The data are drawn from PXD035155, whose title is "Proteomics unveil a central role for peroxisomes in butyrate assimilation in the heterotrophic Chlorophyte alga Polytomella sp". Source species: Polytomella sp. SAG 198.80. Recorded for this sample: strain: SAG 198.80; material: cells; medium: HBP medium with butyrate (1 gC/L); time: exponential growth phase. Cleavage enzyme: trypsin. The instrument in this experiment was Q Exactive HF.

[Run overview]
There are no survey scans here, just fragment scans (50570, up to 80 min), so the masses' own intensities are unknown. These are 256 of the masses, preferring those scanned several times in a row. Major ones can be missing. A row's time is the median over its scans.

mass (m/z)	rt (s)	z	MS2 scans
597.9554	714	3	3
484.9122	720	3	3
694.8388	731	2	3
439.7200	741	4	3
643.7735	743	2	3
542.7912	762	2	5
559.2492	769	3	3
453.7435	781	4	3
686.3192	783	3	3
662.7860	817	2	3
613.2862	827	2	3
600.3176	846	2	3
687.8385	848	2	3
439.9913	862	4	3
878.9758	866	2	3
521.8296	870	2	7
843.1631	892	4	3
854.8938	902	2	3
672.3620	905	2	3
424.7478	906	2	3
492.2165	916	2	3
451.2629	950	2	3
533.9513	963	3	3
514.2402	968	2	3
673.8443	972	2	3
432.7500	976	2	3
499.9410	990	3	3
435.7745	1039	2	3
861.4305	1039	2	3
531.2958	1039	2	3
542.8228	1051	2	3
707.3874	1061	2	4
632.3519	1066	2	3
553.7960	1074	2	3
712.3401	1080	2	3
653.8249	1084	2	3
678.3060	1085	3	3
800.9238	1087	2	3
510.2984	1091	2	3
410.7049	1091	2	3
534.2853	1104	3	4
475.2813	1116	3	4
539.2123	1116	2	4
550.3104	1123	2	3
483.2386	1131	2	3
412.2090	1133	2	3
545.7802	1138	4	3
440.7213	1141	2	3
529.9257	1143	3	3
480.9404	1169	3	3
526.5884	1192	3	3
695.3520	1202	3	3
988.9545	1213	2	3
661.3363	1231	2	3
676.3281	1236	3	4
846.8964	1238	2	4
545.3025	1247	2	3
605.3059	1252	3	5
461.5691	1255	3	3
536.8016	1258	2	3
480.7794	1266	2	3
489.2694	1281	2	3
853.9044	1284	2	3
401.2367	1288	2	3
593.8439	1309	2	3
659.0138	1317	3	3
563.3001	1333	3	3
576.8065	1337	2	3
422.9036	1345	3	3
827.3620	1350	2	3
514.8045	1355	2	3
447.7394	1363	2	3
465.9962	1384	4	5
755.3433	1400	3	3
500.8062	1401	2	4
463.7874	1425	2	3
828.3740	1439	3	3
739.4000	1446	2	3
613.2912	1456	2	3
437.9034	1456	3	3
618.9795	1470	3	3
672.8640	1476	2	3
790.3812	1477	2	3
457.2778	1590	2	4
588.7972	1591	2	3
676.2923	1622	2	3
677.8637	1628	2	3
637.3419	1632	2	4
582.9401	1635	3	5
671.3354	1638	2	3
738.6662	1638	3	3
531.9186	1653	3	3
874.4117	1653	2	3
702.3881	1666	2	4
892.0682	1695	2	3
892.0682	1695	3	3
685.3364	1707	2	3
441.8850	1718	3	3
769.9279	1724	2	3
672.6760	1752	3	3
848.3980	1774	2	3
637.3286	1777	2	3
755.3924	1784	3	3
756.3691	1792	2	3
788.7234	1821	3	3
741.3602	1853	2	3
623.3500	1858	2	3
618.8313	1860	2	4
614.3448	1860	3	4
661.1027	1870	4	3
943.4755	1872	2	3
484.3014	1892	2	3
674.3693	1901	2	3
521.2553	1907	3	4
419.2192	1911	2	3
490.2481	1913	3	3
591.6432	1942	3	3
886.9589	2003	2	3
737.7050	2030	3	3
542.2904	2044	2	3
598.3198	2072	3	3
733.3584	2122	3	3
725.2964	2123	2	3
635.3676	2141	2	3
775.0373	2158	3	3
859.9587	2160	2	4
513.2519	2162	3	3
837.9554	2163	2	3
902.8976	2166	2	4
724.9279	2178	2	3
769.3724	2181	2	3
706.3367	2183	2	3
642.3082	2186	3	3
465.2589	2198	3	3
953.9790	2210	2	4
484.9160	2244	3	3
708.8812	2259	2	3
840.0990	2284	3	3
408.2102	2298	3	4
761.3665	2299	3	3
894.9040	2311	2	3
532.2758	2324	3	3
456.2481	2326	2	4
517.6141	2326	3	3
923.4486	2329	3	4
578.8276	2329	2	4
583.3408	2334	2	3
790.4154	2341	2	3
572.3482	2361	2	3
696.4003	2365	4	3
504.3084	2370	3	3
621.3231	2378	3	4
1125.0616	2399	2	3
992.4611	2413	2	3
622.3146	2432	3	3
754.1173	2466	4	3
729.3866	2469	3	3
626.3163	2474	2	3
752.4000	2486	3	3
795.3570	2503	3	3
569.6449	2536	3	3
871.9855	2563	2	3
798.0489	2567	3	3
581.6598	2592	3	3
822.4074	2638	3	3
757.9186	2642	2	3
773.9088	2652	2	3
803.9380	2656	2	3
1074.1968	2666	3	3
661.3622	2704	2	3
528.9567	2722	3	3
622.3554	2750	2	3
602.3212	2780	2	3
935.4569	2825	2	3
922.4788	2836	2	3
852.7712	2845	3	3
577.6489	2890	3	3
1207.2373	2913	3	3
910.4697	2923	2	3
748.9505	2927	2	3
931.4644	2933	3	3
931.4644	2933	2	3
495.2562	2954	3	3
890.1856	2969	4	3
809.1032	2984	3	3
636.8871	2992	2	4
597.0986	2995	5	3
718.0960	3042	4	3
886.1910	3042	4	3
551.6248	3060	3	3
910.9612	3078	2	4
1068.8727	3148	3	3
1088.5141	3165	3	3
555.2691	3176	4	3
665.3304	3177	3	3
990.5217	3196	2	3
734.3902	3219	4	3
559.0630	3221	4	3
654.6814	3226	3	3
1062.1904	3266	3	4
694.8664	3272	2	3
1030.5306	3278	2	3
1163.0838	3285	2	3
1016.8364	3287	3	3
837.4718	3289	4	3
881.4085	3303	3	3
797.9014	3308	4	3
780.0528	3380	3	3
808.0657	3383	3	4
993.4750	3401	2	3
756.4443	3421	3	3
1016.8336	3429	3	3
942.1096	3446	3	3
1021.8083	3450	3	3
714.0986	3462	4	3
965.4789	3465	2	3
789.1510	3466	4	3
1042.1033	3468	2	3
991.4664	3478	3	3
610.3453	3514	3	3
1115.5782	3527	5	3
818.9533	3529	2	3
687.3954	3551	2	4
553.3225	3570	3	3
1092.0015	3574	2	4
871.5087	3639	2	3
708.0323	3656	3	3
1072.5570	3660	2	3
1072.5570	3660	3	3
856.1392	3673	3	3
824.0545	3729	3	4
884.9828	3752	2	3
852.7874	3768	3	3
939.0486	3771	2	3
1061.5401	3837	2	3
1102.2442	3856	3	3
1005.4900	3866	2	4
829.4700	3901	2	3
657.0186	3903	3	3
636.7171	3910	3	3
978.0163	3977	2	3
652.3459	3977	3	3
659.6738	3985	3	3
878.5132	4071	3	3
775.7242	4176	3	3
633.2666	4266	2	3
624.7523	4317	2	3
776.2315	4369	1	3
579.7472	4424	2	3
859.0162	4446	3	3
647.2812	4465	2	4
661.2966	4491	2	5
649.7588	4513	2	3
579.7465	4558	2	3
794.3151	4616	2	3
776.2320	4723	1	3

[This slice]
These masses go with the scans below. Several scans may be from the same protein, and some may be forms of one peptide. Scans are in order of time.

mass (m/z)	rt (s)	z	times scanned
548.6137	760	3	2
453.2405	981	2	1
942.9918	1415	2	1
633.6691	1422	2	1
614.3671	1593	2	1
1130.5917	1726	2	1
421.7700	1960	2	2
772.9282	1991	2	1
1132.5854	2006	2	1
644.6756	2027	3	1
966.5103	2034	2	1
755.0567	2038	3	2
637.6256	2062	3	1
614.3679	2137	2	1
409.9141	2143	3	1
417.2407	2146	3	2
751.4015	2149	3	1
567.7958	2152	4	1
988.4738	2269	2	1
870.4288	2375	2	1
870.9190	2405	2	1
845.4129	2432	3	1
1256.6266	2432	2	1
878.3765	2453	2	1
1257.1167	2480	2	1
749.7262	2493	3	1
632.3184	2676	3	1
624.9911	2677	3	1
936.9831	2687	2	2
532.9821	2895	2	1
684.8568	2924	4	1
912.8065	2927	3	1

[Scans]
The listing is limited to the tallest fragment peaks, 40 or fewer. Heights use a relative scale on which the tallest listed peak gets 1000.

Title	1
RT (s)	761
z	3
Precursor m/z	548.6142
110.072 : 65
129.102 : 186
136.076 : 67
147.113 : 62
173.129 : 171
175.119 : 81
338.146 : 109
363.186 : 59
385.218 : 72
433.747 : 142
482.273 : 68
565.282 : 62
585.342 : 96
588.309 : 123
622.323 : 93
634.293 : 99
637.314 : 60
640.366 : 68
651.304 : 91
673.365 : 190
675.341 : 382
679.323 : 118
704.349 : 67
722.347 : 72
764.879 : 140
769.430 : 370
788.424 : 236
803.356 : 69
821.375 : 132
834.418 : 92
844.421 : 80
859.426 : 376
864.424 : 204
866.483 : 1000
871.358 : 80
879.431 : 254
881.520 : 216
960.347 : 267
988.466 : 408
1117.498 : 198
What it could be:
- SLEAHVQSLNTTSEK (0.99)
Protein: Uncharacterized protein (PPAR00522_LOCUS6785, A0A7S0UZK1, Polytomella parva)
Fragment ions: {"y1 +K": 147.11, "y3 +SE": 363.19, "y5 +TT": 565.28, "y6 +N": 679.32, "y8 +SL": 879.43, "y11²⁺ +HVQ": 622.32, "y13²⁺ +EA": 722.35, "y1-H2O": 129.10, "b8-H2O": 834.42, "a2": 173.13, "imm. H": 110.07}

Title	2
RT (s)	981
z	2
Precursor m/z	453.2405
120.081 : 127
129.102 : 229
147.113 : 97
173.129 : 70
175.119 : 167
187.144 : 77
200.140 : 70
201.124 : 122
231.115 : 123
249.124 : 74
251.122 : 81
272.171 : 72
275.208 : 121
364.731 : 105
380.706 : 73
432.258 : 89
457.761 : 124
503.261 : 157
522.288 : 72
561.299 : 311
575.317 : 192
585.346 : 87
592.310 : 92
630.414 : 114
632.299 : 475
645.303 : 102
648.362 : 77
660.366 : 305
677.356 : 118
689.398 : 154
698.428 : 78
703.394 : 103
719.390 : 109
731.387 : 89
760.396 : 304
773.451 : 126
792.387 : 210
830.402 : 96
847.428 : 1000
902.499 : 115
What it could be: unidentified

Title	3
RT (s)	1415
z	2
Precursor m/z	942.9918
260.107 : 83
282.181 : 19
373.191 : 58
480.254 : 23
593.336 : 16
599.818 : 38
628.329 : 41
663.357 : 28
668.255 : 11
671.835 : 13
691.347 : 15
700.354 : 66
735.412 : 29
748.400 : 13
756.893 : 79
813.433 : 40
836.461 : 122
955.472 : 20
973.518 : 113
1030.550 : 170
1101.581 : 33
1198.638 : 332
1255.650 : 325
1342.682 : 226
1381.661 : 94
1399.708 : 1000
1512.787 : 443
What it could be:
- VC(+57.02)IIGSGPAGHTAAIYAAR (0.99)
Protein: Thioredoxin reductase (PPAR00522_LOCUS14287, A0A7S0V3V0, Polytomella parva)
Fragment ions: {"y4": 480.25, "y5 +I": 593.34, "y7 +AA": 735.41, "y8 +T": 836.46, "y9 +H": 973.52, "y10 +G": 1030.55, "y11 +A": 1101.58, "y12 +P": 1198.64, "y12²⁺": 599.82, "y13 +G": 1255.65, "y13²⁺": 628.33, "y14 +S": 1342.68, "y14²⁺": 671.84, "y15 +G": 1399.71, "y15²⁺": 700.35, "y16 +I": 1512.79, "y16²⁺": 756.89, "y17²⁺ +I": 813.43, "b2 +VC(+57.02)": 260.11, "b3 +I": 373.19, "y15-H2O²⁺": 691.35}

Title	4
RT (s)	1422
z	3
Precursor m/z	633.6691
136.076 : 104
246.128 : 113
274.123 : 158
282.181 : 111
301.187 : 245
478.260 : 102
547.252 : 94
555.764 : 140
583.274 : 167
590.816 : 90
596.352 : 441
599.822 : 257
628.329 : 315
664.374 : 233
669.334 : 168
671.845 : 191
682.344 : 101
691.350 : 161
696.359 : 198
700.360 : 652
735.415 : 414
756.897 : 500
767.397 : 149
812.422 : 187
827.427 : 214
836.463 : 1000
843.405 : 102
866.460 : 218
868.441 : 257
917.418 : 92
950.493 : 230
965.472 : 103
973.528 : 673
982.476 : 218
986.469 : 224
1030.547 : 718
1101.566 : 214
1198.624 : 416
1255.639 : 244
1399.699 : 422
Against scan 3, the neutral mass is about 14.02 Da heavier. Recurring here: scan 3's y12, y12²⁺, y13, y13²⁺, y14²⁺, y15, y15²⁺ and y16²⁺. Shifted by that mass: that scan's b2 to 274.12.
What it could be:
- VC(+71.04)IIGSGPAGHTAAIYAAR (0.75)
- other (0.25)
Protein: Thioredoxin reductase (PPAR00522_LOCUS14287, A0A7S0V3V0, Polytomella parva), if the peptide is right
Fragment ions: {"y6": 664.37, "y7 +A": 735.42, "y8 +T": 836.46, "y9 +H": 973.53, "y10 +G": 1030.55, "y11 +A": 1101.57, "y12 +P": 1198.62, "y12²⁺": 599.82, "y13 +G": 1255.64, "y13²⁺": 628.33, "y14²⁺ +S": 671.85, "y15 +G": 1399.70, "y15²⁺": 700.36, "y16²⁺ +I": 756.90, "b2 +VC(+71.04)": 274.12, "b17²⁺": 827.43, "y9-H2O²⁺": 478.26, "y12-H2O²⁺": 590.82, "y15-H2O²⁺": 691.35, "a2": 246.13, "imm. Y": 136.08}

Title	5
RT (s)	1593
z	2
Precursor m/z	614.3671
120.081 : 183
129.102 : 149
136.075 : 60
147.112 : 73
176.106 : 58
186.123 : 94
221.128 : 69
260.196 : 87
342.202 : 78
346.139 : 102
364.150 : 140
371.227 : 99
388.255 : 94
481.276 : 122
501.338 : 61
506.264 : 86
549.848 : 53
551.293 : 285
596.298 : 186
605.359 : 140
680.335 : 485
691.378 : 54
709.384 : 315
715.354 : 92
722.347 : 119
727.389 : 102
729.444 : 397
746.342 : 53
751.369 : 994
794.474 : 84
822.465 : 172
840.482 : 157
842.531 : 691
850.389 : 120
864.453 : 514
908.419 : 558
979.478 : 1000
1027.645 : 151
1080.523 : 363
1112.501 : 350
What it could be:
- EAGKLDLIQLK (0.99)
Protein: Phosphoserine aminotransferase (PPAR00522_LOCUS22059, A0A7S0VRF6, Polytomella parva)
Fragment ions: {"y1 +K": 147.11, "y2 +L": 260.20, "y3 +Q": 388.26, "y4 +I": 501.34, "y6 +DL": 729.44, "y7 +L": 842.53, "y9 +GK": 1027.65, "y10²⁺ +A": 549.85, "b7": 727.39, "b8 +I": 840.48, "y1-H2O": 129.10, "y3-NH3": 371.23, "b5-H2O": 481.28, "b6-H2O": 596.30, "b7-H2O": 709.38, "b8-H2O": 822.47, "prec-H2O²⁺": 605.36, "internal LDL": 342.20}

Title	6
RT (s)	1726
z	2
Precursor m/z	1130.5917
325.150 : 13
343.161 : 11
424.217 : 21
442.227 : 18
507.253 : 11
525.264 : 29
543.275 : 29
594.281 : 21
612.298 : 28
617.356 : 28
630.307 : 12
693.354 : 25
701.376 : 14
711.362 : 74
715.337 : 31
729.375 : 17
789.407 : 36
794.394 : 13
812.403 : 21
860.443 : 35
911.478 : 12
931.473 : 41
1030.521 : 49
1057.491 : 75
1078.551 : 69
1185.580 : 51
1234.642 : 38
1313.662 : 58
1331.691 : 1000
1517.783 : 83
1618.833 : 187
What it could be:
- TVPGSTVTSVPGVFAAGDVQDKK (0.99)
Protein: Thioredoxin reductase (PPAR00522_LOCUS14287, A0A7S0V3V0, Polytomella parva)
Fragment ions: {"y5": 617.36, "y7 +GD": 789.41, "y8 +A": 860.44, "y9 +A": 931.47, "y10 +F": 1078.55, "y12 +GV": 1234.64, "y13 +P": 1331.69, "y15 +SV": 1517.78, "y16 +T": 1618.83, "y21²⁺": 1030.52, "b5": 442.23, "b6 +T": 543.28, "y13-H2O": 1313.66, "b5-H2O": 424.22, "b6-H2O": 525.26, "b9-H2O": 812.40, "b10-H2O": 911.48, "internal DVQ": 343.16}

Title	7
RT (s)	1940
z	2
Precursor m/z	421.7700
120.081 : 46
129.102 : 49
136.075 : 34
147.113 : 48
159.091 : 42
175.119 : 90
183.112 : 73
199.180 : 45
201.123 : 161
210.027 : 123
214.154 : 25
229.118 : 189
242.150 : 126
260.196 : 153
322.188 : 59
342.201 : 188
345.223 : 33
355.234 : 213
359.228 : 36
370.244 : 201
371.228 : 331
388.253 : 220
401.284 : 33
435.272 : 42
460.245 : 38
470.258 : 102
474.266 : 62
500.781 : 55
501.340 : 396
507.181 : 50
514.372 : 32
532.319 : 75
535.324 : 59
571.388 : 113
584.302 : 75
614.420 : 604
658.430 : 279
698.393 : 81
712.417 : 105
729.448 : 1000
Compared with scan 5, this peptide measures about 385.19 Da lighter. Shared peaks include that scan's y1, y2, y3, y4 and y6. Moved by the same mass: that scan's b7 to 342.20 (b3 here).
What it could be:
- LDLIQLK (0.99)
Protein: Phosphoserine aminotransferase (PPAR00522_LOCUS22059, A0A7S0VRF6, Polytomella parva)
Fragment ions: {"y1 +K": 147.11, "y2 +L": 260.20, "y3 +Q": 388.25, "y4 +I": 501.34, "y5 +L": 614.42, "y6 +D": 729.45, "b2 +LD": 229.12, "b3 +L": 342.20, "y1-H2O": 129.10, "y3-H2O": 370.24, "y3-NH3": 371.23, "y6-NH3": 712.42, "a2": 201.12, "internal IQ-CO": 214.15, "internal IQ": 242.15, "internal LIQ": 355.23, "internal DLIQ": 470.26}

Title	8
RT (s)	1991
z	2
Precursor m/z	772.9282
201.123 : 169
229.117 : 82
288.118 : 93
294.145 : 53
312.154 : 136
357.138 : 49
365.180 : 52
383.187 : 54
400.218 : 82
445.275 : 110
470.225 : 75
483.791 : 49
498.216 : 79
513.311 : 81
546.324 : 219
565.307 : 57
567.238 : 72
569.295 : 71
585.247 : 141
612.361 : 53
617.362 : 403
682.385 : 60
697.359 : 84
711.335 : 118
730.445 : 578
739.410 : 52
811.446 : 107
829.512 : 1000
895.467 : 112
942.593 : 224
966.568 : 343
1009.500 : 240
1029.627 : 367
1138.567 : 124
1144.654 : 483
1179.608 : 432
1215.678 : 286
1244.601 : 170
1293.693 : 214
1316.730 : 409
What it could be:
- EVTADSIVIATGAVAK (0.99)
Protein: Thioredoxin reductase (PPAR00522_LOCUS14287, A0A7S0V3V0, Polytomella parva)
Fragment ions: {"y5": 445.28, "y6 +T": 546.32, "y7 +A": 617.36, "y8 +I": 730.45, "y9 +V": 829.51, "y10 +I": 942.59, "y11 +S": 1029.63, "y12 +D": 1144.65, "y13 +A": 1215.68, "y14 +T": 1316.73, "b2 +EV": 229.12, "b3-H2O": 312.15, "b4-H2O": 383.19, "b5-H2O": 498.22, "b6-H2O": 585.25, "a2": 201.12, "internal TAD": 288.12}

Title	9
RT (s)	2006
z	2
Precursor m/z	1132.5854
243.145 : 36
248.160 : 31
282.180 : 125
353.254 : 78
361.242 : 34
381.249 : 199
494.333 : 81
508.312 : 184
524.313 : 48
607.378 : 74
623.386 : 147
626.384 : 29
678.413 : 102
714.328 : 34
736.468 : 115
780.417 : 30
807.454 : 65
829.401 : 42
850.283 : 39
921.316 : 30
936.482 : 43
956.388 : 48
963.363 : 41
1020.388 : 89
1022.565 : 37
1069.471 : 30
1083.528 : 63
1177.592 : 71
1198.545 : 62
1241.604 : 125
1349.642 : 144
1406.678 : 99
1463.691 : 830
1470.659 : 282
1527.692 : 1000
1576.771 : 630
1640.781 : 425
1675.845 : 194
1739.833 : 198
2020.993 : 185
What it could be:
- NKPIAVIGGGDSAM(+15.99)EEAVFLTK at M+1 (0.99)
Protein: Thioredoxin reductase (PPAR00522_LOCUS14287, A0A7S0V3V0, Polytomella parva)
Fragment ions: {"y2 +TK": 248.16, "y3 +L": 361.24, "y4 +F": 508.31, "y5 +V": 607.38, "y6 +A": 678.41, "y7 +E": 807.45, "y8 +E": 936.48, "y9 +M(+15.99)": 1083.53, "y11 +SA": 1241.60, "y14 +GGD": 1470.66, "y15 +G": 1527.69, "y16 +I": 1640.78, "y17 +V": 1739.83, "y20 +PIA": 2020.99, "b2 +NK": 243.15, "b5 +PIA": 524.31, "b6 +V": 623.39, "b7 +I": 736.47, "b11": 1022.57, "y13-CH4SO": 1349.64, "y14-CH4SO": 1406.68, "y15-CH4SO": 1463.69, "y16-CH4SO": 1576.77, "y17-CH4SO": 1675.85, "internal PIA": 282.18, "internal PIAV": 381.25, "internal PIAVI": 494.33}

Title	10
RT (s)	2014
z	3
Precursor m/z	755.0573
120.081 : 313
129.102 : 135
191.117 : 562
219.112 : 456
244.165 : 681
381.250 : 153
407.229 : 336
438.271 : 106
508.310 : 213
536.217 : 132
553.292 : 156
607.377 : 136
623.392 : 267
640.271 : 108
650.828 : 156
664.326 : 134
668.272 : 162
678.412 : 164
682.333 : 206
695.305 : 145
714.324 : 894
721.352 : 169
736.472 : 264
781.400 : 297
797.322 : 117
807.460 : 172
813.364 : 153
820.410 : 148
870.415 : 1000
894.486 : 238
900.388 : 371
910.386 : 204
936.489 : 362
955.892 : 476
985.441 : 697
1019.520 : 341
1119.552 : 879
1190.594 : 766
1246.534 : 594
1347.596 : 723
What it could be:
- NKPIAVIGGGDSAM(+15.99)EEAVFLTK (0.90)
Protein: Thioredoxin reductase (PPAR00522_LOCUS14287, A0A7S0V3V0, Polytomella parva)
Fragment ions: {"y4": 508.31, "y5 +V": 607.38, "y6 +A": 678.41, "y7 +E": 807.46, "y8 +E": 936.49, "y17²⁺": 870.42, "b6": 623.39, "b7 +I": 736.47, "b14²⁺": 664.33, "y1-H2O": 129.10, "internal PIAV": 381.25, "imm. F": 120.08}

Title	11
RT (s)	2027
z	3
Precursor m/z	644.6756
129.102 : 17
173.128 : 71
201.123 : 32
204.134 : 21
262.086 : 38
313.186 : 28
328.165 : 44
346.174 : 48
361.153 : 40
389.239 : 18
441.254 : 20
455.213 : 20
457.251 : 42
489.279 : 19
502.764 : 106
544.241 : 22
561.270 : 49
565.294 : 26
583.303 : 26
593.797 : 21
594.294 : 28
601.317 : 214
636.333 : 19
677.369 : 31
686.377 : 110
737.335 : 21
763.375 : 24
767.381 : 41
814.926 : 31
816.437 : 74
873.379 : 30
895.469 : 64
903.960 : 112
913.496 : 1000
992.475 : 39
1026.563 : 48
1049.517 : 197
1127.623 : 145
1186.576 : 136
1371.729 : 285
What it could be:
- SLM(+15.99)NVPFTIPSKPDLEK (0.99)
Protein: Phosphoserine aminotransferase (PPAR00522_LOCUS22059, A0A7S0VRF6, Polytomella parva)
Fragment ions: {"y3 +LEK": 389.24, "y5 +PD": 601.32, "y7 +SK": 816.44, "y8 +P": 913.50, "y8²⁺": 457.25, "y9 +I": 1026.56, "y10 +T": 1127.62, "y12 +PF": 1371.73, "y12²⁺": 686.38, "b2 +SL": 201.12, "b5 +M(+15.99)NV": 561.27, "y1-H2O": 129.10, "y5-H2O": 583.30, "y12-H2O²⁺": 677.37, "b5-NH3": 544.24, "b11-NH3": 1186.58, "b14-H2O²⁺": 763.38, "a2": 173.13, "internal M(+15.99)N": 262.09, "internal PSK": 313.19, "internal PFT-H2O": 328.17, "internal PFT": 346.17, "internal M(+15.99)NV": 361.15, "internal PDLE": 455.21}

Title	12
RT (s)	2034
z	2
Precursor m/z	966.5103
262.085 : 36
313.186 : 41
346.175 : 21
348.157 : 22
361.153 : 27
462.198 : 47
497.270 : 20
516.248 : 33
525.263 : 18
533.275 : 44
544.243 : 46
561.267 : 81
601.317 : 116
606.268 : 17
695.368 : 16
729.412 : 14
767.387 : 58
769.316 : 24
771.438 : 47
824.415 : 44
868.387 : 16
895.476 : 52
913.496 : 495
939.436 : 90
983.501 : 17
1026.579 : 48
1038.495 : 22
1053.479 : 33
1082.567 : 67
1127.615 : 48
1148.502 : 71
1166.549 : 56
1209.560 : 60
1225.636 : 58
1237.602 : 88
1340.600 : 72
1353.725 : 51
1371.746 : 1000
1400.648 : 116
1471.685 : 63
Same neutral mass as scan 11, at another charge and at about the same time. Recurring here: that scan's b5, y5, y8, y9 and y12.
What it could be:
- SLM(+15.99)NVPFTIPSKPDLEK (0.99)
Protein: Phosphoserine aminotransferase (PPAR00522_LOCUS22059, A0A7S0VRF6, Polytomella parva)
Fragment ions: {"y5": 601.32, "y6 +K": 729.41, "y8 +PS": 913.50, "y9 +I": 1026.58, "y12 +PFT": 1371.75, "b3 +SLM(+15.99)": 348.16, "b4 +N": 462.20, "b5 +V": 561.27, "y12-H2O": 1353.73, "b5-CH4SO": 497.27, "b5-NH3": 544.24, "a5": 533.28, "internal M(+15.99)N": 262.09, "internal PSK": 313.19, "internal PFT": 346.18, "internal M(+15.99)NV": 361.15, "internal PSKPD": 525.26}

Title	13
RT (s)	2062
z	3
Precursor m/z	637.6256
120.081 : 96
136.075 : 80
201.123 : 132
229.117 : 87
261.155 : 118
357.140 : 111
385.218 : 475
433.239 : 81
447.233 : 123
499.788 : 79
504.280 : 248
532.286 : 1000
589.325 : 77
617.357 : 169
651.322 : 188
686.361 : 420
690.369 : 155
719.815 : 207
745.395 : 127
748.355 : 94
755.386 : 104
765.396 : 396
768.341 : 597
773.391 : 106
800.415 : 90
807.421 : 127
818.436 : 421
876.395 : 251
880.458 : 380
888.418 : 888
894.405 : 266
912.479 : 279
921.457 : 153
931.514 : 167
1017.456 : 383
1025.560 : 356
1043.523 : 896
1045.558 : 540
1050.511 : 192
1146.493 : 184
What it could be:
- RLDFPGSDEENGFWNK (0.99)
Protein: Thioredoxin reductase (PPAR00522_LOCUS14287, A0A7S0V3V0, Polytomella parva)
Fragment ions: {"y2 +NK": 261.16, "y3 +W": 447.23, "y5 +GF": 651.32, "y7 +EN": 894.41, "b3 +RLD": 385.22, "b4 +F": 532.29, "b6 +PG": 686.36, "b7 +S": 773.39, "b8 +D": 888.42, "b9 +E": 1017.46, "b10 +E": 1146.49, "y7-H2O": 876.40, "b7-H2O": 755.39, "a7": 745.40, "internal LD-CO": 201.12, "internal LD": 229.12, "internal PGSD": 357.14, "imm. F": 120.08}

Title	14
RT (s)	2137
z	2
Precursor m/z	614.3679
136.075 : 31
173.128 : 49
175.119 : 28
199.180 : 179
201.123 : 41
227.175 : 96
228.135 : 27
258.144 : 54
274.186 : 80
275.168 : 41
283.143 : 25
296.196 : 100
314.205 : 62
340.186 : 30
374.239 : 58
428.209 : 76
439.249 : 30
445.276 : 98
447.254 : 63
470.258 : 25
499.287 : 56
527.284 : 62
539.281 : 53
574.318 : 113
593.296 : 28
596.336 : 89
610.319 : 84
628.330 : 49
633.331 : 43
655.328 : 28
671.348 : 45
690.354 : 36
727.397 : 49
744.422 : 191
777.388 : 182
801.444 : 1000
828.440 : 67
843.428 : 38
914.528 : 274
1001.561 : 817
What it could be:
- LLSLGGLEAVQK (0.99)
Protein: Phosphoserine aminotransferase (PPAR00522_LOCUS22059, A0A7S0VRF6, Polytomella parva)
Fragment ions: {"y2 +QK": 275.17, "y3 +V": 374.24, "y4 +A": 445.28, "y5 +E": 574.32, "y7 +GL": 744.42, "y8 +G": 801.44, "y9 +L": 914.53, "y10 +S": 1001.56, "b2 +LL": 227.18, "b3 +S": 314.21, "y2-NH3": 258.14, "y7-NH3": 727.40, "b3-H2O": 296.20, "a2": 199.18, "internal LS-CO": 173.13, "internal LS": 201.12, "internal VQ": 228.14, "internal EAVQ": 428.21}

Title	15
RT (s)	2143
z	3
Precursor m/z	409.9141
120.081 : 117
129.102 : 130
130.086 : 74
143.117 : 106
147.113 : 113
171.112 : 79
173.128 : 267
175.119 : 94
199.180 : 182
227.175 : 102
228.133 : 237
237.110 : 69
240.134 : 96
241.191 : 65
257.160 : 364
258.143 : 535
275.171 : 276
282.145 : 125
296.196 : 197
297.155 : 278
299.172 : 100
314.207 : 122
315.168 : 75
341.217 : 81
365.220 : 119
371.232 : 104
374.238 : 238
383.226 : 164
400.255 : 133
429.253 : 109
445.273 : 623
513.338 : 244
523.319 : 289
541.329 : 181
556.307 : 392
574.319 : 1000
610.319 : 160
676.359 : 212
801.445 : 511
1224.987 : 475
The same neutral mass as scan 14, at another charge and at about the same time. The peaks in common include scan 14's b2, b3, y2, y3, y4, y5 and y8.
What it could be:
- LLSLGGLEAVQK (0.99)
Protein: Phosphoserine aminotransferase (PPAR00522_LOCUS22059, A0A7S0VRF6, Polytomella parva)
Fragment ions: {"y1 +K": 147.11, "y2 +Q": 275.17, "y3 +V": 374.24, "y4 +A": 445.27, "y5 +E": 574.32, "y8 +GGL": 801.45, "b2 +LL": 227.18, "b3 +S": 314.21, "b6 +LGG": 541.33, "y1-H2O": 129.10, "y1-NH3": 130.09, "y2-H2O": 257.16, "y2-NH3": 258.14, "y5-H2O": 556.31, "b3-H2O": 296.20, "b6-H2O": 523.32, "a2": 199.18, "a6": 513.34, "internal LG-CO": 143.12, "internal LG": 171.11, "internal VQ": 228.13, "internal AVQ": 299.17, "internal SLGG": 315.17, "internal LGGL": 341.22}

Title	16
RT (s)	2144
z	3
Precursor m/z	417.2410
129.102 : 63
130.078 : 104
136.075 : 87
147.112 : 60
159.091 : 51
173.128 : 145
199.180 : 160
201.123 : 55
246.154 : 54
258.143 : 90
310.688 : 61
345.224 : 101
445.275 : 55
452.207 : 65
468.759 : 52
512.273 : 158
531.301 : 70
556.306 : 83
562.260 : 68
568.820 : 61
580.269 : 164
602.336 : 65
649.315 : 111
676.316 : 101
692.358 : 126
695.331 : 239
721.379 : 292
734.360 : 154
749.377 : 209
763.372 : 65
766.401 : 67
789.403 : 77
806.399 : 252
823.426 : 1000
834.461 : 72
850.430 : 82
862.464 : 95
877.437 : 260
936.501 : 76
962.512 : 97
Against scan 14, the neutral mass is about 21.98 Da heavier. Recurring here: that scan's y4. Shifted by that mass: scan 14's y7 to 766.40, y8 to 823.43, y9 to 936.50.
What it could be:
- LLSLGGLEAVQK and a sodium ion in place of a proton (+21.982 Da), position not fixed by the fragments (0.90)
Protein: Phosphoserine aminotransferase (PPAR00522_LOCUS22059, A0A7S0VRF6, Polytomella parva)
Fragment ions: {"y1 +K": 147.11, "y4 +AVQ": 445.28, "y7 +GLE(+21.98)": 766.40, "y8 +G": 823.43, "y9 +L": 936.50, "y9²⁺": 468.76, "y10²⁺ +S": 512.27, "y11²⁺ +L": 568.82, "y1-H2O": 129.10, "y2-NH3": 258.14, "y6-NH3": 692.36, "y7-NH3": 749.38, "y8-NH3": 806.40, "a2": 199.18, "internal LS-CO": 173.13, "internal LS": 201.12}

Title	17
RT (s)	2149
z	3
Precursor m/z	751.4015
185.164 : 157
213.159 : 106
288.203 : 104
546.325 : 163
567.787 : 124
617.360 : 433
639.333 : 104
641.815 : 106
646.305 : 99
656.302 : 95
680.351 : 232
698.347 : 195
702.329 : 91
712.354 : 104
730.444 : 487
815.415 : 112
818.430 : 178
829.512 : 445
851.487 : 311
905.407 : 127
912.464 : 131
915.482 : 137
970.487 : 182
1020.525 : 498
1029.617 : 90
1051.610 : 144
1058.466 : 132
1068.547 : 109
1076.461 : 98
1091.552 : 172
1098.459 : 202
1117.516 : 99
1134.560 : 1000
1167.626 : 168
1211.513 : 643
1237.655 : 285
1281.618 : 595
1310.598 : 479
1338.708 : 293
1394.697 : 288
What it could be:
- VLTDEKEVTADSIVIATGAVAK + a sodium ion in place of a proton (+21.982 Da) (site open) (0.40)
- other (0.60)
Protein: Thioredoxin reductase (PPAR00522_LOCUS14287, A0A7S0V3V0, Polytomella parva), if the peptide is right
Fragment ions: {"y6": 546.33, "y7 +A": 617.36, "y8 +I": 730.44, "y9 +V": 829.51, "y11 +SI": 1029.62, "y13 +AD(+21.98)": 1237.66, "y14 +T": 1338.71, "y20²⁺": 1020.53, "b2 +VL": 213.16, "b7": 815.42, "b12": 1310.60, "b13²⁺ +I": 712.35, "b15²⁺ +VI": 818.43, "b10-H2O": 1068.55, "a2": 185.16}

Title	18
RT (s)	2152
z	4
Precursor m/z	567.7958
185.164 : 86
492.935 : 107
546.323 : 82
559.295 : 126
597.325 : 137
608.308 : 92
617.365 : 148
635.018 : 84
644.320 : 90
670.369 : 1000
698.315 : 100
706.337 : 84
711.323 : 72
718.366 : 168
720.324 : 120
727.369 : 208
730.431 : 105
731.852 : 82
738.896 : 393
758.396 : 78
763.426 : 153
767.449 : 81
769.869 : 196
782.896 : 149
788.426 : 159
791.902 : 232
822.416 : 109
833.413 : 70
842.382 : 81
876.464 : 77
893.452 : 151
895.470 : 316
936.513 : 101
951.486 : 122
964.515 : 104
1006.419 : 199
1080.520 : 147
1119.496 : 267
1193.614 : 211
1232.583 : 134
What it could be:
- VLTDEKEVTADSIVIATGAVAK plus a calcium ion in place of two protons (+37.947 Da), site not determined (0.40)
- other (0.60)
Protein: Thioredoxin reductase (PPAR00522_LOCUS14287, A0A7S0V3V0, Polytomella parva), if the peptide is right
Fragment ions: {"y6": 546.32, "y7 +A": 617.37, "y8 +I": 730.43, "y15²⁺": 727.37, "y16²⁺ +E": 791.90, "b13²⁺": 720.32, "b14²⁺ +V": 769.87, "y15-H2O²⁺": 718.37, "y16-H2O²⁺": 782.90, "b13-H2O²⁺": 711.32, "a2": 185.16}

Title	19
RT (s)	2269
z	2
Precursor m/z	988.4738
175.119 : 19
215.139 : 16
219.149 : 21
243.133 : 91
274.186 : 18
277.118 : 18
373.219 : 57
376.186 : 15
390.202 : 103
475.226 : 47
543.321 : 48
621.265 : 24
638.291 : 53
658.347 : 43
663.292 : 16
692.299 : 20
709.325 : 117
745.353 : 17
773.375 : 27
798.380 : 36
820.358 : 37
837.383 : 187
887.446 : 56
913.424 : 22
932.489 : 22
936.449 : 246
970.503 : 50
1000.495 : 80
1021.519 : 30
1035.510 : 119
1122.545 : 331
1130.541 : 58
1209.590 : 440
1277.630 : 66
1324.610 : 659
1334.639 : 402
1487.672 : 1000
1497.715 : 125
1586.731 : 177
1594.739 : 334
What it could be:
- IEFVYN(+0.98)SSVVQAYGNER (0.99)
Protein: Thioredoxin reductase (PPAR00522_LOCUS14287, A0A7S0V3V0, Polytomella parva)
Fragment ions: {"y1 +R": 175.12, "y4 +GNE": 475.23, "y5 +Y": 638.29, "y6 +A": 709.33, "y7 +Q": 837.38, "y8 +V": 936.45, "y9 +V": 1035.51, "y10 +S": 1122.55, "y11 +S": 1209.59, "y12 +N(+0.98)": 1324.61, "y13 +Y": 1487.67, "y14 +V": 1586.73, "b2 +IE": 243.13, "b3 +F": 390.20, "y5-NH3": 621.27, "y6-NH3": 692.30, "y7-NH3": 820.36, "a2": 215.14, "internal EF": 277.12, "internal EFV": 376.19}

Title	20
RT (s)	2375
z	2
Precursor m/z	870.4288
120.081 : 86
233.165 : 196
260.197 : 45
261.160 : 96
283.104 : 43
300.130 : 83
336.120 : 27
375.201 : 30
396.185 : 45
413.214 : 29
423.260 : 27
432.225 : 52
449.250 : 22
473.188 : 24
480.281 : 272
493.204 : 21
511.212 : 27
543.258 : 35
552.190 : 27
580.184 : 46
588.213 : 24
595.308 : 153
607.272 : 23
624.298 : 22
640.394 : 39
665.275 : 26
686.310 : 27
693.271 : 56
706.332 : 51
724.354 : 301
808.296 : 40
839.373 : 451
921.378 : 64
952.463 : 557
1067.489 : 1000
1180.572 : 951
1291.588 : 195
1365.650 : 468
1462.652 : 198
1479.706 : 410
What it could be:
- FLNGQLDLDEDGYIK (0.99)
Protein: Thioredoxin reductase (PPAR00522_LOCUS14287, A0A7S0V3V0, Polytomella parva)
Fragment ions: {"y2 +IK": 260.20, "y3 +Y": 423.26, "y4 +G": 480.28, "y5 +D": 595.31, "y6 +E": 724.35, "y7 +D": 839.37, "y8 +L": 952.46, "y9 +D": 1067.49, "y10 +L": 1180.57, "y12 +GQ": 1365.65, "y13 +N": 1479.71, "b2 +FL": 261.16, "b3 +N": 375.20, "b4 +G": 432.23, "y6-H2O": 706.33, "b5-NH3": 543.26, "b13-H2O": 1462.65, "a2": 233.17, "internal NGQ": 300.13, "internal DGY": 336.12, "internal LNGQ": 413.21, "internal DLDE": 473.19, "imm. F": 120.08}

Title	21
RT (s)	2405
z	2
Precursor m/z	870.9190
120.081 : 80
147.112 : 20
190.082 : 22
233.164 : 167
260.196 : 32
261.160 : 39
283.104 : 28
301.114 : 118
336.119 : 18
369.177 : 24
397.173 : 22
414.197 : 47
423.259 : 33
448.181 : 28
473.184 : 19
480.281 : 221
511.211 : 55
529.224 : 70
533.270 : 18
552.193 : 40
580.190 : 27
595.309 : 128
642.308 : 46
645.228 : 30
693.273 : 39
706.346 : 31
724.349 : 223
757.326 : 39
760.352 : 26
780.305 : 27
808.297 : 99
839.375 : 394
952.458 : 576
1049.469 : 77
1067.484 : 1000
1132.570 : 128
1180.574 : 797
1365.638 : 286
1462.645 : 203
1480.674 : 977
Against scan 20, this peptide measures about 0.98 Da heavier. Recurring here: scan 20's y4, y5, y6, y7, y8, y9, y10 and y12. Moved by the same mass: that scan's y13 to 1480.67.
What it could be:
- FLN(+0.98)GQLDLDEDGYIK (0.99)
Protein: Thioredoxin reductase (PPAR00522_LOCUS14287, A0A7S0V3V0, Polytomella parva)
Fragment ions: {"y1 +K": 147.11, "y2 +I": 260.20, "y3 +Y": 423.26, "y4 +G": 480.28, "y5 +D": 595.31, "y6 +E": 724.35, "y7 +D": 839.38, "y8 +L": 952.46, "y9 +D": 1067.48, "y10 +L": 1180.57, "y12 +GQ": 1365.64, "y13 +N(+0.98)": 1480.67, "b2 +FL": 261.16, "y9-H2O": 1049.47, "a2": 233.16, "internal N(+0.98)GQ": 301.11, "internal DGY": 336.12, "internal LN(+0.98)GQ": 414.20, "internal DLDE": 473.18, "imm. F": 120.08}

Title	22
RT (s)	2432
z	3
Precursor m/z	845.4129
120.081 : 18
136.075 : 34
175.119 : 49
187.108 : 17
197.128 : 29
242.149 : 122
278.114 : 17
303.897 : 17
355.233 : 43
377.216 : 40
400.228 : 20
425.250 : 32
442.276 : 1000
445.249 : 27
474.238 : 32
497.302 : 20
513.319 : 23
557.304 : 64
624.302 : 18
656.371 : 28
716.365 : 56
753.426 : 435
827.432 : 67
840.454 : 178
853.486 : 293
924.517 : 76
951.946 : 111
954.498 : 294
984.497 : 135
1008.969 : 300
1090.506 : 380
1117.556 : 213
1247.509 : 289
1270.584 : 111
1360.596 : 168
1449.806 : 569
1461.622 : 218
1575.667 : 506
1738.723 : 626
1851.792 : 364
What it could be: no peptide assigned

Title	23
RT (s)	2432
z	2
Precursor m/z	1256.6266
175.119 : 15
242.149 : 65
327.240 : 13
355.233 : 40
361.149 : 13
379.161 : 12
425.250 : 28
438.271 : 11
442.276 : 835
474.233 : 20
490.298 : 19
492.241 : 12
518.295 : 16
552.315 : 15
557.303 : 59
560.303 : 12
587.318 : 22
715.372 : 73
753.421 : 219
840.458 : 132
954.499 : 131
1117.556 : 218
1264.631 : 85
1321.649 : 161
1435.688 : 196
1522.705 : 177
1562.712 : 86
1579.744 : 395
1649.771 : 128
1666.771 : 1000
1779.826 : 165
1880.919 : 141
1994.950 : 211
What it could be:
- AAVLYNTISGSNGFYNSPVDPAVR (0.99)
Protein: Phosphoserine aminotransferase (PPAR00522_LOCUS22059, A0A7S0VRF6, Polytomella parva)
Fragment ions: {"y1 +R": 175.12, "y4 +PAV": 442.28, "y5 +D": 557.30, "y7 +PV": 753.42, "y8 +S": 840.46, "y9 +N": 954.50, "y10 +Y": 1117.56, "y11 +F": 1264.63, "y12 +G": 1321.65, "y13 +N": 1435.69, "y14 +S": 1522.71, "y15 +G": 1579.74, "y16 +S": 1666.77, "y18 +TI": 1880.92, "y19 +N": 1994.95, "b3 +AAV": 242.15, "b4 +L": 355.23, "b5 +Y": 518.30, "y4-NH3": 425.25, "y15-NH3": 1562.71, "y16-NH3": 1649.77, "b7-H2O": 715.37, "a4": 327.24, "a5": 490.30, "internal YNT-H2O": 361.15, "internal YNT": 379.16, "internal LYNT": 492.24}

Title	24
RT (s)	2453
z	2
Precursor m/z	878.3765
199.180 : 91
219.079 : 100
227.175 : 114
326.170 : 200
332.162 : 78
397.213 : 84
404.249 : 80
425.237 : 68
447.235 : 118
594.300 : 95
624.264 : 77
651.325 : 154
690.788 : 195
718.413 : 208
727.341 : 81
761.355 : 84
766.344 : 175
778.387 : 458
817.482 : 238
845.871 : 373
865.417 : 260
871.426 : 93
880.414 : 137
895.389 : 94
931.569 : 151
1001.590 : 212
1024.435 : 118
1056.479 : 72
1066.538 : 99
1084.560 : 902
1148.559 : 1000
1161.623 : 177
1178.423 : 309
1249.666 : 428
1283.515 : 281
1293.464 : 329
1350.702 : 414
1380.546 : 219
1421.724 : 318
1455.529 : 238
What it could be:
- LDFPGSDEEN(+0.98)GFWNK (0.99)
Protein: Thioredoxin reductase (PPAR00522_LOCUS14287, A0A7S0V3V0, Polytomella parva)
Fragment ions: {"y3 +WNK": 447.24, "y4 +F": 594.30, "y5 +G": 651.33, "y6 +N(+0.98)": 766.34, "y7 +E": 895.39, "y8 +E": 1024.44, "y11 +GSD": 1283.52, "y12 +P": 1380.55, "y12²⁺": 690.79}

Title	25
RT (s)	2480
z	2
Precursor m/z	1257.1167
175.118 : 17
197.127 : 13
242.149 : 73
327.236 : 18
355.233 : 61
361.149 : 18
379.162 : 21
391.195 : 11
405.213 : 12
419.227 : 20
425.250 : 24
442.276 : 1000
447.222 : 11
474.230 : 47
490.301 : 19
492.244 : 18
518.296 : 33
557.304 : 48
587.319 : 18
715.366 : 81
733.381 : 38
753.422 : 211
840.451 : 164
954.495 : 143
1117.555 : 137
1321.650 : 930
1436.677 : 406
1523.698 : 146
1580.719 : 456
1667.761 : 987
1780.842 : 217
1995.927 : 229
Against scan 23, the neutral mass is about 0.98 Da heavier. Recurring here: that scan's y1, y4, y5, y7, y8, y9, y10 and y12. Shifted by that mass: that scan's y13 to 1436.68, y14 to 1523.70, y15 to 1580.72, y16 to 1667.76, y19 to 1995.93.
What it could be:
- AAVLYNTISGSN(+0.98)GFYNSPVDPAVR (0.99)
Protein: Phosphoserine aminotransferase (PPAR00522_LOCUS22059, A0A7S0VRF6, Polytomella parva)
Fragment ions: {"y1 +R": 175.12, "y4 +PAV": 442.28, "y5 +D": 557.30, "y7 +PV": 753.42, "y8 +S": 840.45, "y9 +N": 954.50, "y10 +Y": 1117.56, "y12 +GF": 1321.65, "y13 +N(+0.98)": 1436.68, "y14 +S": 1523.70, "y15 +G": 1580.72, "y16 +S": 1667.76, "y17 +I": 1780.84, "y19 +NT": 1995.93, "b3 +AAV": 242.15, "b4 +L": 355.23, "b5 +Y": 518.30, "b7 +NT": 733.38, "y4-NH3": 425.25, "b7-H2O": 715.37, "a4": 327.24, "a5": 490.30, "internal PV": 197.13, "internal YNT-H2O": 361.15, "internal YNT": 379.16, "internal LYN": 391.20, "internal LYNT": 492.24}

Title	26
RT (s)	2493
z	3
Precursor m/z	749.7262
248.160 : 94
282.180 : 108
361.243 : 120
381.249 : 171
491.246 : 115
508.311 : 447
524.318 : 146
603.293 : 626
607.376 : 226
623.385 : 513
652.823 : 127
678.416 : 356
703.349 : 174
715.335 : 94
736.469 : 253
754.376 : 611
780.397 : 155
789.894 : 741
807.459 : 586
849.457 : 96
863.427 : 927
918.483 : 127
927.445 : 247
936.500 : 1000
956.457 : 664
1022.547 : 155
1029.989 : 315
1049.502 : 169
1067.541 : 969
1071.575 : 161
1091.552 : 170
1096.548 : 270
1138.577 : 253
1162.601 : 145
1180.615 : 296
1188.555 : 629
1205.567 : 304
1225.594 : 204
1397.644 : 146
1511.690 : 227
Relative to scan 10, this peptide measures about 15.99 Da lighter. Shared peaks include scan 10's b6, b7, y4, y5, y6, y7 and y8.
What it could be:
- NKPIAVIGGGDSAMEEAVFLTK (0.99)
Protein: Thioredoxin reductase (PPAR00522_LOCUS14287, A0A7S0V3V0, Polytomella parva)
Fragment ions: {"y2 +TK": 248.16, "y3 +L": 361.24, "y4 +F": 508.31, "y5 +V": 607.38, "y6 +A": 678.42, "y7 +E": 807.46, "y8 +E": 936.50, "y9 +M": 1067.54, "y10 +A": 1138.58, "y13 +GDS": 1397.64, "y15 +GG": 1511.69, "b5": 524.32, "b6 +V": 623.39, "b7 +I": 736.47, "y8-H2O": 918.48, "internal PIA": 282.18, "internal PIAV": 381.25}

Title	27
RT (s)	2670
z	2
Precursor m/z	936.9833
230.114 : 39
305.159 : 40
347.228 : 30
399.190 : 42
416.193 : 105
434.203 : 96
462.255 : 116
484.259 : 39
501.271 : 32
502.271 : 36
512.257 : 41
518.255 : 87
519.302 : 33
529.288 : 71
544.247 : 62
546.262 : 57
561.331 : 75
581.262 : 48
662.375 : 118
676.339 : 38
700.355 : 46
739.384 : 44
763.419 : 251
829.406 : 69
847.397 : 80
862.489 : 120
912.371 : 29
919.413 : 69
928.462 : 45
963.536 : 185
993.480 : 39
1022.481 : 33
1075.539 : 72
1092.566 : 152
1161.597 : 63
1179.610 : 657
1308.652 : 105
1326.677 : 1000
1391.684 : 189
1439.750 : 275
What it could be:
- FGTQIFSETVTTVDLSK (0.99)
Protein: Thioredoxin reductase (PPAR00522_LOCUS14287, A0A7S0V3V0, Polytomella parva)
Fragment ions: {"y3 +LSK": 347.23, "y4 +D": 462.26, "y6 +TV": 662.38, "y7 +T": 763.42, "y8 +V": 862.49, "y9 +T": 963.54, "y11 +SE": 1179.61, "y12 +F": 1326.68, "y13 +I": 1439.75, "b4": 434.20, "y11-H2O": 1161.60, "b4-H2O": 416.19, "b6-H2O": 676.34, "prec-NH3²⁺": 928.46, "internal TQ": 230.11}

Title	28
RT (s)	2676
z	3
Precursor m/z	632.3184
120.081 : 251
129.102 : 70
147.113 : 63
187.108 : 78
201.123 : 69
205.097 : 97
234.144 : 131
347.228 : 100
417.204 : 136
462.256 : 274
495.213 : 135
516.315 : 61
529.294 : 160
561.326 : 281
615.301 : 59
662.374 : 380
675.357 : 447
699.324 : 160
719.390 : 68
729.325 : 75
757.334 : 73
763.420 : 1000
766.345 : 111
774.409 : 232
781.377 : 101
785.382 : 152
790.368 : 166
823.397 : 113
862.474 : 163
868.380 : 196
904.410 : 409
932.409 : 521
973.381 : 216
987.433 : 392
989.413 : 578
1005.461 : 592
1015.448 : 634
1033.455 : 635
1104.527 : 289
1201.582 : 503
Relative to scan 27, the neutral mass is about 21.98 Da heavier. Shared peaks include scan 27's y3, y4, y6, y7 and y8. Moved by the same mass: scan 27's y11 to 1201.58.
What it could be:
- FGTQIFSETVTTVDLSK with a sodium ion in place of a proton (+21.982 Da); the site is not settled (0.90)
Protein: Thioredoxin reductase (PPAR00522_LOCUS14287, A0A7S0V3V0, Polytomella parva)
Fragment ions: {"y1 +K": 147.11, "y2 +S": 234.14, "y3 +L": 347.23, "y4 +D": 462.26, "y5 +V": 561.33, "y6 +T": 662.37, "y7 +T": 763.42, "y8 +V": 862.47, "y11 +SE(+21.98)T": 1201.58, "b2 +FG": 205.10, "b7": 781.38, "b8 +E(+21.98)": 932.41, "b9 +T": 1033.46, "y1-H2O": 129.10, "b9-H2O": 1015.45, "a8": 904.41, "a9": 1005.46, "internal TV": 201.12, "imm. F": 120.08}

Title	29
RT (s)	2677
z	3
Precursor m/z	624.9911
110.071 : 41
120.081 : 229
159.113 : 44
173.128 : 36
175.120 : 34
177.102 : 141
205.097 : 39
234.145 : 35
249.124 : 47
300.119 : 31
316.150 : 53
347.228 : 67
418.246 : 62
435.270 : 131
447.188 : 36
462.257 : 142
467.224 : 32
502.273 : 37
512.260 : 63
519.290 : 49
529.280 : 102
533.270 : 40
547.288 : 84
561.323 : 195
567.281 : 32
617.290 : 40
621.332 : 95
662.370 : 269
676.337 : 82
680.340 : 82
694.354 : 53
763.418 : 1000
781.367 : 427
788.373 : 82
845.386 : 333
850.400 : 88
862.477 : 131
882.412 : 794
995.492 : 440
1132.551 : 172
Same neutral mass as scan 27, in a different charge state and at about the same time. The peaks in common include that scan's y3, y4, y6 and y7.
What it could be:
- FGTQIFSETVTTVDLSK (0.99)
Protein: Thioredoxin reductase (PPAR00522_LOCUS14287, A0A7S0V3V0, Polytomella parva)
Fragment ions: {"y2 +SK": 234.15, "y3 +L": 347.23, "y4 +D": 462.26, "y5 +V": 561.32, "y6 +T": 662.37, "y7 +T": 763.42, "b2 +FG": 205.10, "b5 +TQI": 547.29, "b6 +F": 694.35, "b5-H2O": 529.28, "b6-H2O": 676.34, "a2": 177.10, "a5": 519.29, "internal TVD": 316.15, "imm. F": 120.08}

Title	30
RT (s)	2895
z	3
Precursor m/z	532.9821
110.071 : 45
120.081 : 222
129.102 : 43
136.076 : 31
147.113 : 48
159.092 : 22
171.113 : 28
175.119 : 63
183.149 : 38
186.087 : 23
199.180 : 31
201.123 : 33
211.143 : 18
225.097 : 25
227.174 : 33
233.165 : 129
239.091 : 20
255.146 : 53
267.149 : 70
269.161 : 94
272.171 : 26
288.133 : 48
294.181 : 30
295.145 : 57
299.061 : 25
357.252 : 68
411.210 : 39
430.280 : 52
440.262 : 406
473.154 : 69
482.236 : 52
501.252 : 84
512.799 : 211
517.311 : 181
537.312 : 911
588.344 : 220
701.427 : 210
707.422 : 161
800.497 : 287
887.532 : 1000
What it could be:
- FLTPLHSVIASLAAR at M+1 (0.99)
Protein: Uncharacterized protein (PPAR00522_LOCUS17360, A0A7S0VEF9, Polytomella parva)
Fragment ions: {"y1 +R": 175.12, "y4 +LAA": 430.28, "y5 +S": 517.31, "y6 +A": 588.34, "y7 +I": 701.43, "y8 +V": 800.50, "y9 +S": 887.53, "y10²⁺ +H": 512.80, "a2": 233.17, "internal PL-CO": 183.15, "internal SL": 201.12, "internal PL": 211.14, "internal HS": 225.10, "imm. H": 110.07, "imm. F": 120.08}

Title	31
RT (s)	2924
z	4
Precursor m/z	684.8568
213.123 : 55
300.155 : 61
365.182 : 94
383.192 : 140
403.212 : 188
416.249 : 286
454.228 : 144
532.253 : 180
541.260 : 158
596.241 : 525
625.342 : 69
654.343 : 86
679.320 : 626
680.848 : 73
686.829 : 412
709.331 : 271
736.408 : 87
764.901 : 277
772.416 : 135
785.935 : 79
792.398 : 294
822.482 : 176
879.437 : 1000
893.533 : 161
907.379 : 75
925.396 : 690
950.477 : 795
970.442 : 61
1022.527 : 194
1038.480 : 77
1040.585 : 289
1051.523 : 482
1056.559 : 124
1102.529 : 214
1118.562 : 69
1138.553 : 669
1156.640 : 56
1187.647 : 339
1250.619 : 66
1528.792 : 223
What it could be:
- NHASGEITDLQVNGLFFAIGHVPATK (0.90)
Protein: Thioredoxin reductase (PPAR00522_LOCUS14287, A0A7S0V3V0, Polytomella parva)
Fragment ions: {"y4": 416.25, "y8": 822.48, "y9 +A": 893.53, "y10 +F": 1040.59, "y11 +F": 1187.65, "y14²⁺ +NGL": 736.41, "y15²⁺ +V": 785.94, "b6": 596.24, "b7 +I": 709.33, "b9 +TD": 925.40, "b10 +L": 1038.48, "b9-H2O": 907.38, "b21-H2O²⁺": 1102.53, "internal GEI": 300.16}

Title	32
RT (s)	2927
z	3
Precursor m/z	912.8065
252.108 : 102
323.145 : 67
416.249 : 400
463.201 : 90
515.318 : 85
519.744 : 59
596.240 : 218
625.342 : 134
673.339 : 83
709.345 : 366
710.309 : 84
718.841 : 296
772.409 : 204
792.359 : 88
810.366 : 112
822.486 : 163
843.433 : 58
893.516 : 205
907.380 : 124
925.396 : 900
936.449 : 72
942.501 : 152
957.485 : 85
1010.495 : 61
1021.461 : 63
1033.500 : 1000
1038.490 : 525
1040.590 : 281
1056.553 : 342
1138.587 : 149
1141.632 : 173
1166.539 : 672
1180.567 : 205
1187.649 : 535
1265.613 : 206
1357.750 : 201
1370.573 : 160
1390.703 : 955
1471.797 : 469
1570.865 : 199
Same neutral mass as scan 31, at another charge and at about the same time. The peaks in common include that scan's b6, b9, b10, y4, y8, y9, y10 and y11.
What it could be:
- NHASGEITDLQVNGLFFAIGHVPATK (0.99)
Protein: Thioredoxin reductase (PPAR00522_LOCUS14287, A0A7S0V3V0, Polytomella parva)
Fragment ions: {"y4": 416.25, "y5 +V": 515.32, "y8 +IGH": 822.49, "y9 +A": 893.52, "y10 +F": 1040.59, "y11 +F": 1187.65, "y13 +GL": 1357.75, "y14 +N": 1471.80, "y15 +V": 1570.87, "b2 +NH": 252.11, "b3 +A": 323.15, "b6 +SGE": 596.24, "b8 +IT": 810.37, "b9 +D": 925.40, "b9²⁺": 463.20, "b10 +L": 1038.49, "b10²⁺": 519.74, "b11 +Q": 1166.54, "b12 +V": 1265.61, "b14²⁺ +NG": 718.84, "b8-H2O": 792.36, "b9-H2O": 907.38, "b10-NH3": 1021.46}

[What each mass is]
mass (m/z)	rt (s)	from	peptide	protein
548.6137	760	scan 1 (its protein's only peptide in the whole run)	SLEAHVQSLNTTSEK	Uncharacterized protein (A0A7S0UZK1) (rests on one peptide)
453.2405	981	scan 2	unknown	-
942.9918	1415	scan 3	VC(+57.02)IIGSGPAGHTAAIYAAR	Thioredoxin reductase (A0A7S0V3V0)
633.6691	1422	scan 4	VC(+71.04)IIGSGPAGHTAAIYAAR (uncertain)	Thioredoxin reductase (A0A7S0V3V0), if the peptide is right
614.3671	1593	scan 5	EAGKLDLIQLK	Phosphoserine aminotransferase (A0A7S0VRF6)
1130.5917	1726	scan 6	TVPGSTVTSVPGVFAAGDVQDKK	Thioredoxin reductase (A0A7S0V3V0)
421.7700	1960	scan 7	LDLIQLK	Phosphoserine aminotransferase (A0A7S0VRF6)
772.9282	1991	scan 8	EVTADSIVIATGAVAK	Thioredoxin reductase (A0A7S0V3V0)
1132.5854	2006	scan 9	NKPIAVIGGGDSAM(+15.99)EEAVFLTK at M+1	Thioredoxin reductase (A0A7S0V3V0)
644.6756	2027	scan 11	SLM(+15.99)NVPFTIPSKPDLEK	Phosphoserine aminotransferase (A0A7S0VRF6)
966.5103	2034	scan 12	SLM(+15.99)NVPFTIPSKPDLEK	Phosphoserine aminotransferase (A0A7S0VRF6)
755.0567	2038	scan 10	NKPIAVIGGGDSAM(+15.99)EEAVFLTK	Thioredoxin reductase (A0A7S0V3V0)
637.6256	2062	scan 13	RLDFPGSDEENGFWNK	Thioredoxin reductase (A0A7S0V3V0)
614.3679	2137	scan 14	LLSLGGLEAVQK	Phosphoserine aminotransferase (A0A7S0VRF6)
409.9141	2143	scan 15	LLSLGGLEAVQK	Phosphoserine aminotransferase (A0A7S0VRF6)
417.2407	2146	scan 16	LLSLGGLEAVQK and a sodium ion in place of a proton (+21.982 Da), position not fixed by the fragments	Phosphoserine aminotransferase (A0A7S0VRF6)
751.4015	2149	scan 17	VLTDEKEVTADSIVIATGAVAK with a sodium ion in place of a proton (+21.982 Da); the site is not settled (only a guess)	Thioredoxin reductase (A0A7S0V3V0), if the peptide is right
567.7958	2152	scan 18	VLTDEKEVTADSIVIATGAVAK + a calcium ion in place of two protons (+37.947 Da) (site open) (only a guess)	Thioredoxin reductase (A0A7S0V3V0), if the peptide is right
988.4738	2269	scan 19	IEFVYN(+0.98)SSVVQAYGNER	Thioredoxin reductase (A0A7S0V3V0)
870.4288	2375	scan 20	FLNGQLDLDEDGYIK	Thioredoxin reductase (A0A7S0V3V0)
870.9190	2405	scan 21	FLN(+0.98)GQLDLDEDGYIK	Thioredoxin reductase (A0A7S0V3V0)
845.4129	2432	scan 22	unknown	-
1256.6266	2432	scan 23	AAVLYNTISGSNGFYNSPVDPAVR	Phosphoserine aminotransferase (A0A7S0VRF6)
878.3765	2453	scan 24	LDFPGSDEEN(+0.98)GFWNK	Thioredoxin reductase (A0A7S0V3V0)
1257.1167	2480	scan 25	AAVLYNTISGSN(+0.98)GFYNSPVDPAVR	Phosphoserine aminotransferase (A0A7S0VRF6)
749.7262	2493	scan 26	NKPIAVIGGGDSAMEEAVFLTK	Thioredoxin reductase (A0A7S0V3V0)
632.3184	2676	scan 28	FGTQIFSETVTTVDLSK, carrying a sodium ion in place of a proton (+21.982 Da) at an undetermined site	Thioredoxin reductase (A0A7S0V3V0)
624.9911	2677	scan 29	FGTQIFSETVTTVDLSK	Thioredoxin reductase (A0A7S0V3V0)
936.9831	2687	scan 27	FGTQIFSETVTTVDLSK	Thioredoxin reductase (A0A7S0V3V0)
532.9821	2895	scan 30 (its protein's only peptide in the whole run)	FLTPLHSVIASLAAR at M+1	Uncharacterized protein (A0A7S0VEF9) (rests on one peptide)
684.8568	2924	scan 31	NHASGEITDLQVNGLFFAIGHVPATK	Thioredoxin reductase (A0A7S0V3V0)
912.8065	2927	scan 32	NHASGEITDLQVNGLFFAIGHVPATK	Thioredoxin reductase (A0A7S0V3V0)

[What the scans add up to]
- Scans 3, 6, 8, 9, 10, 13, 19, 20, 21, 24, 26, 27, 28, 29, 31 and 32: 10 peptides of Thioredoxin reductase (PPAR00522_LOCUS14287, A0A7S0V3V0, Polytomella parva). These scans cover residues 9-27, 81-97, 108-139, 156-177, 207-223 and 233-296 of its 322 residues. Scans 4, 17 and 18 may belong here too.
- Scans 5, 7, 11, 12, 14, 15, 16, 23 and 25: 5 peptides of Phosphoserine aminotransferase (PPAR00522_LOCUS22059, A0A7S0VRF6, Polytomella parva). These scans cover residues 284-295, 301-341 and 346-356 of its 392 residues.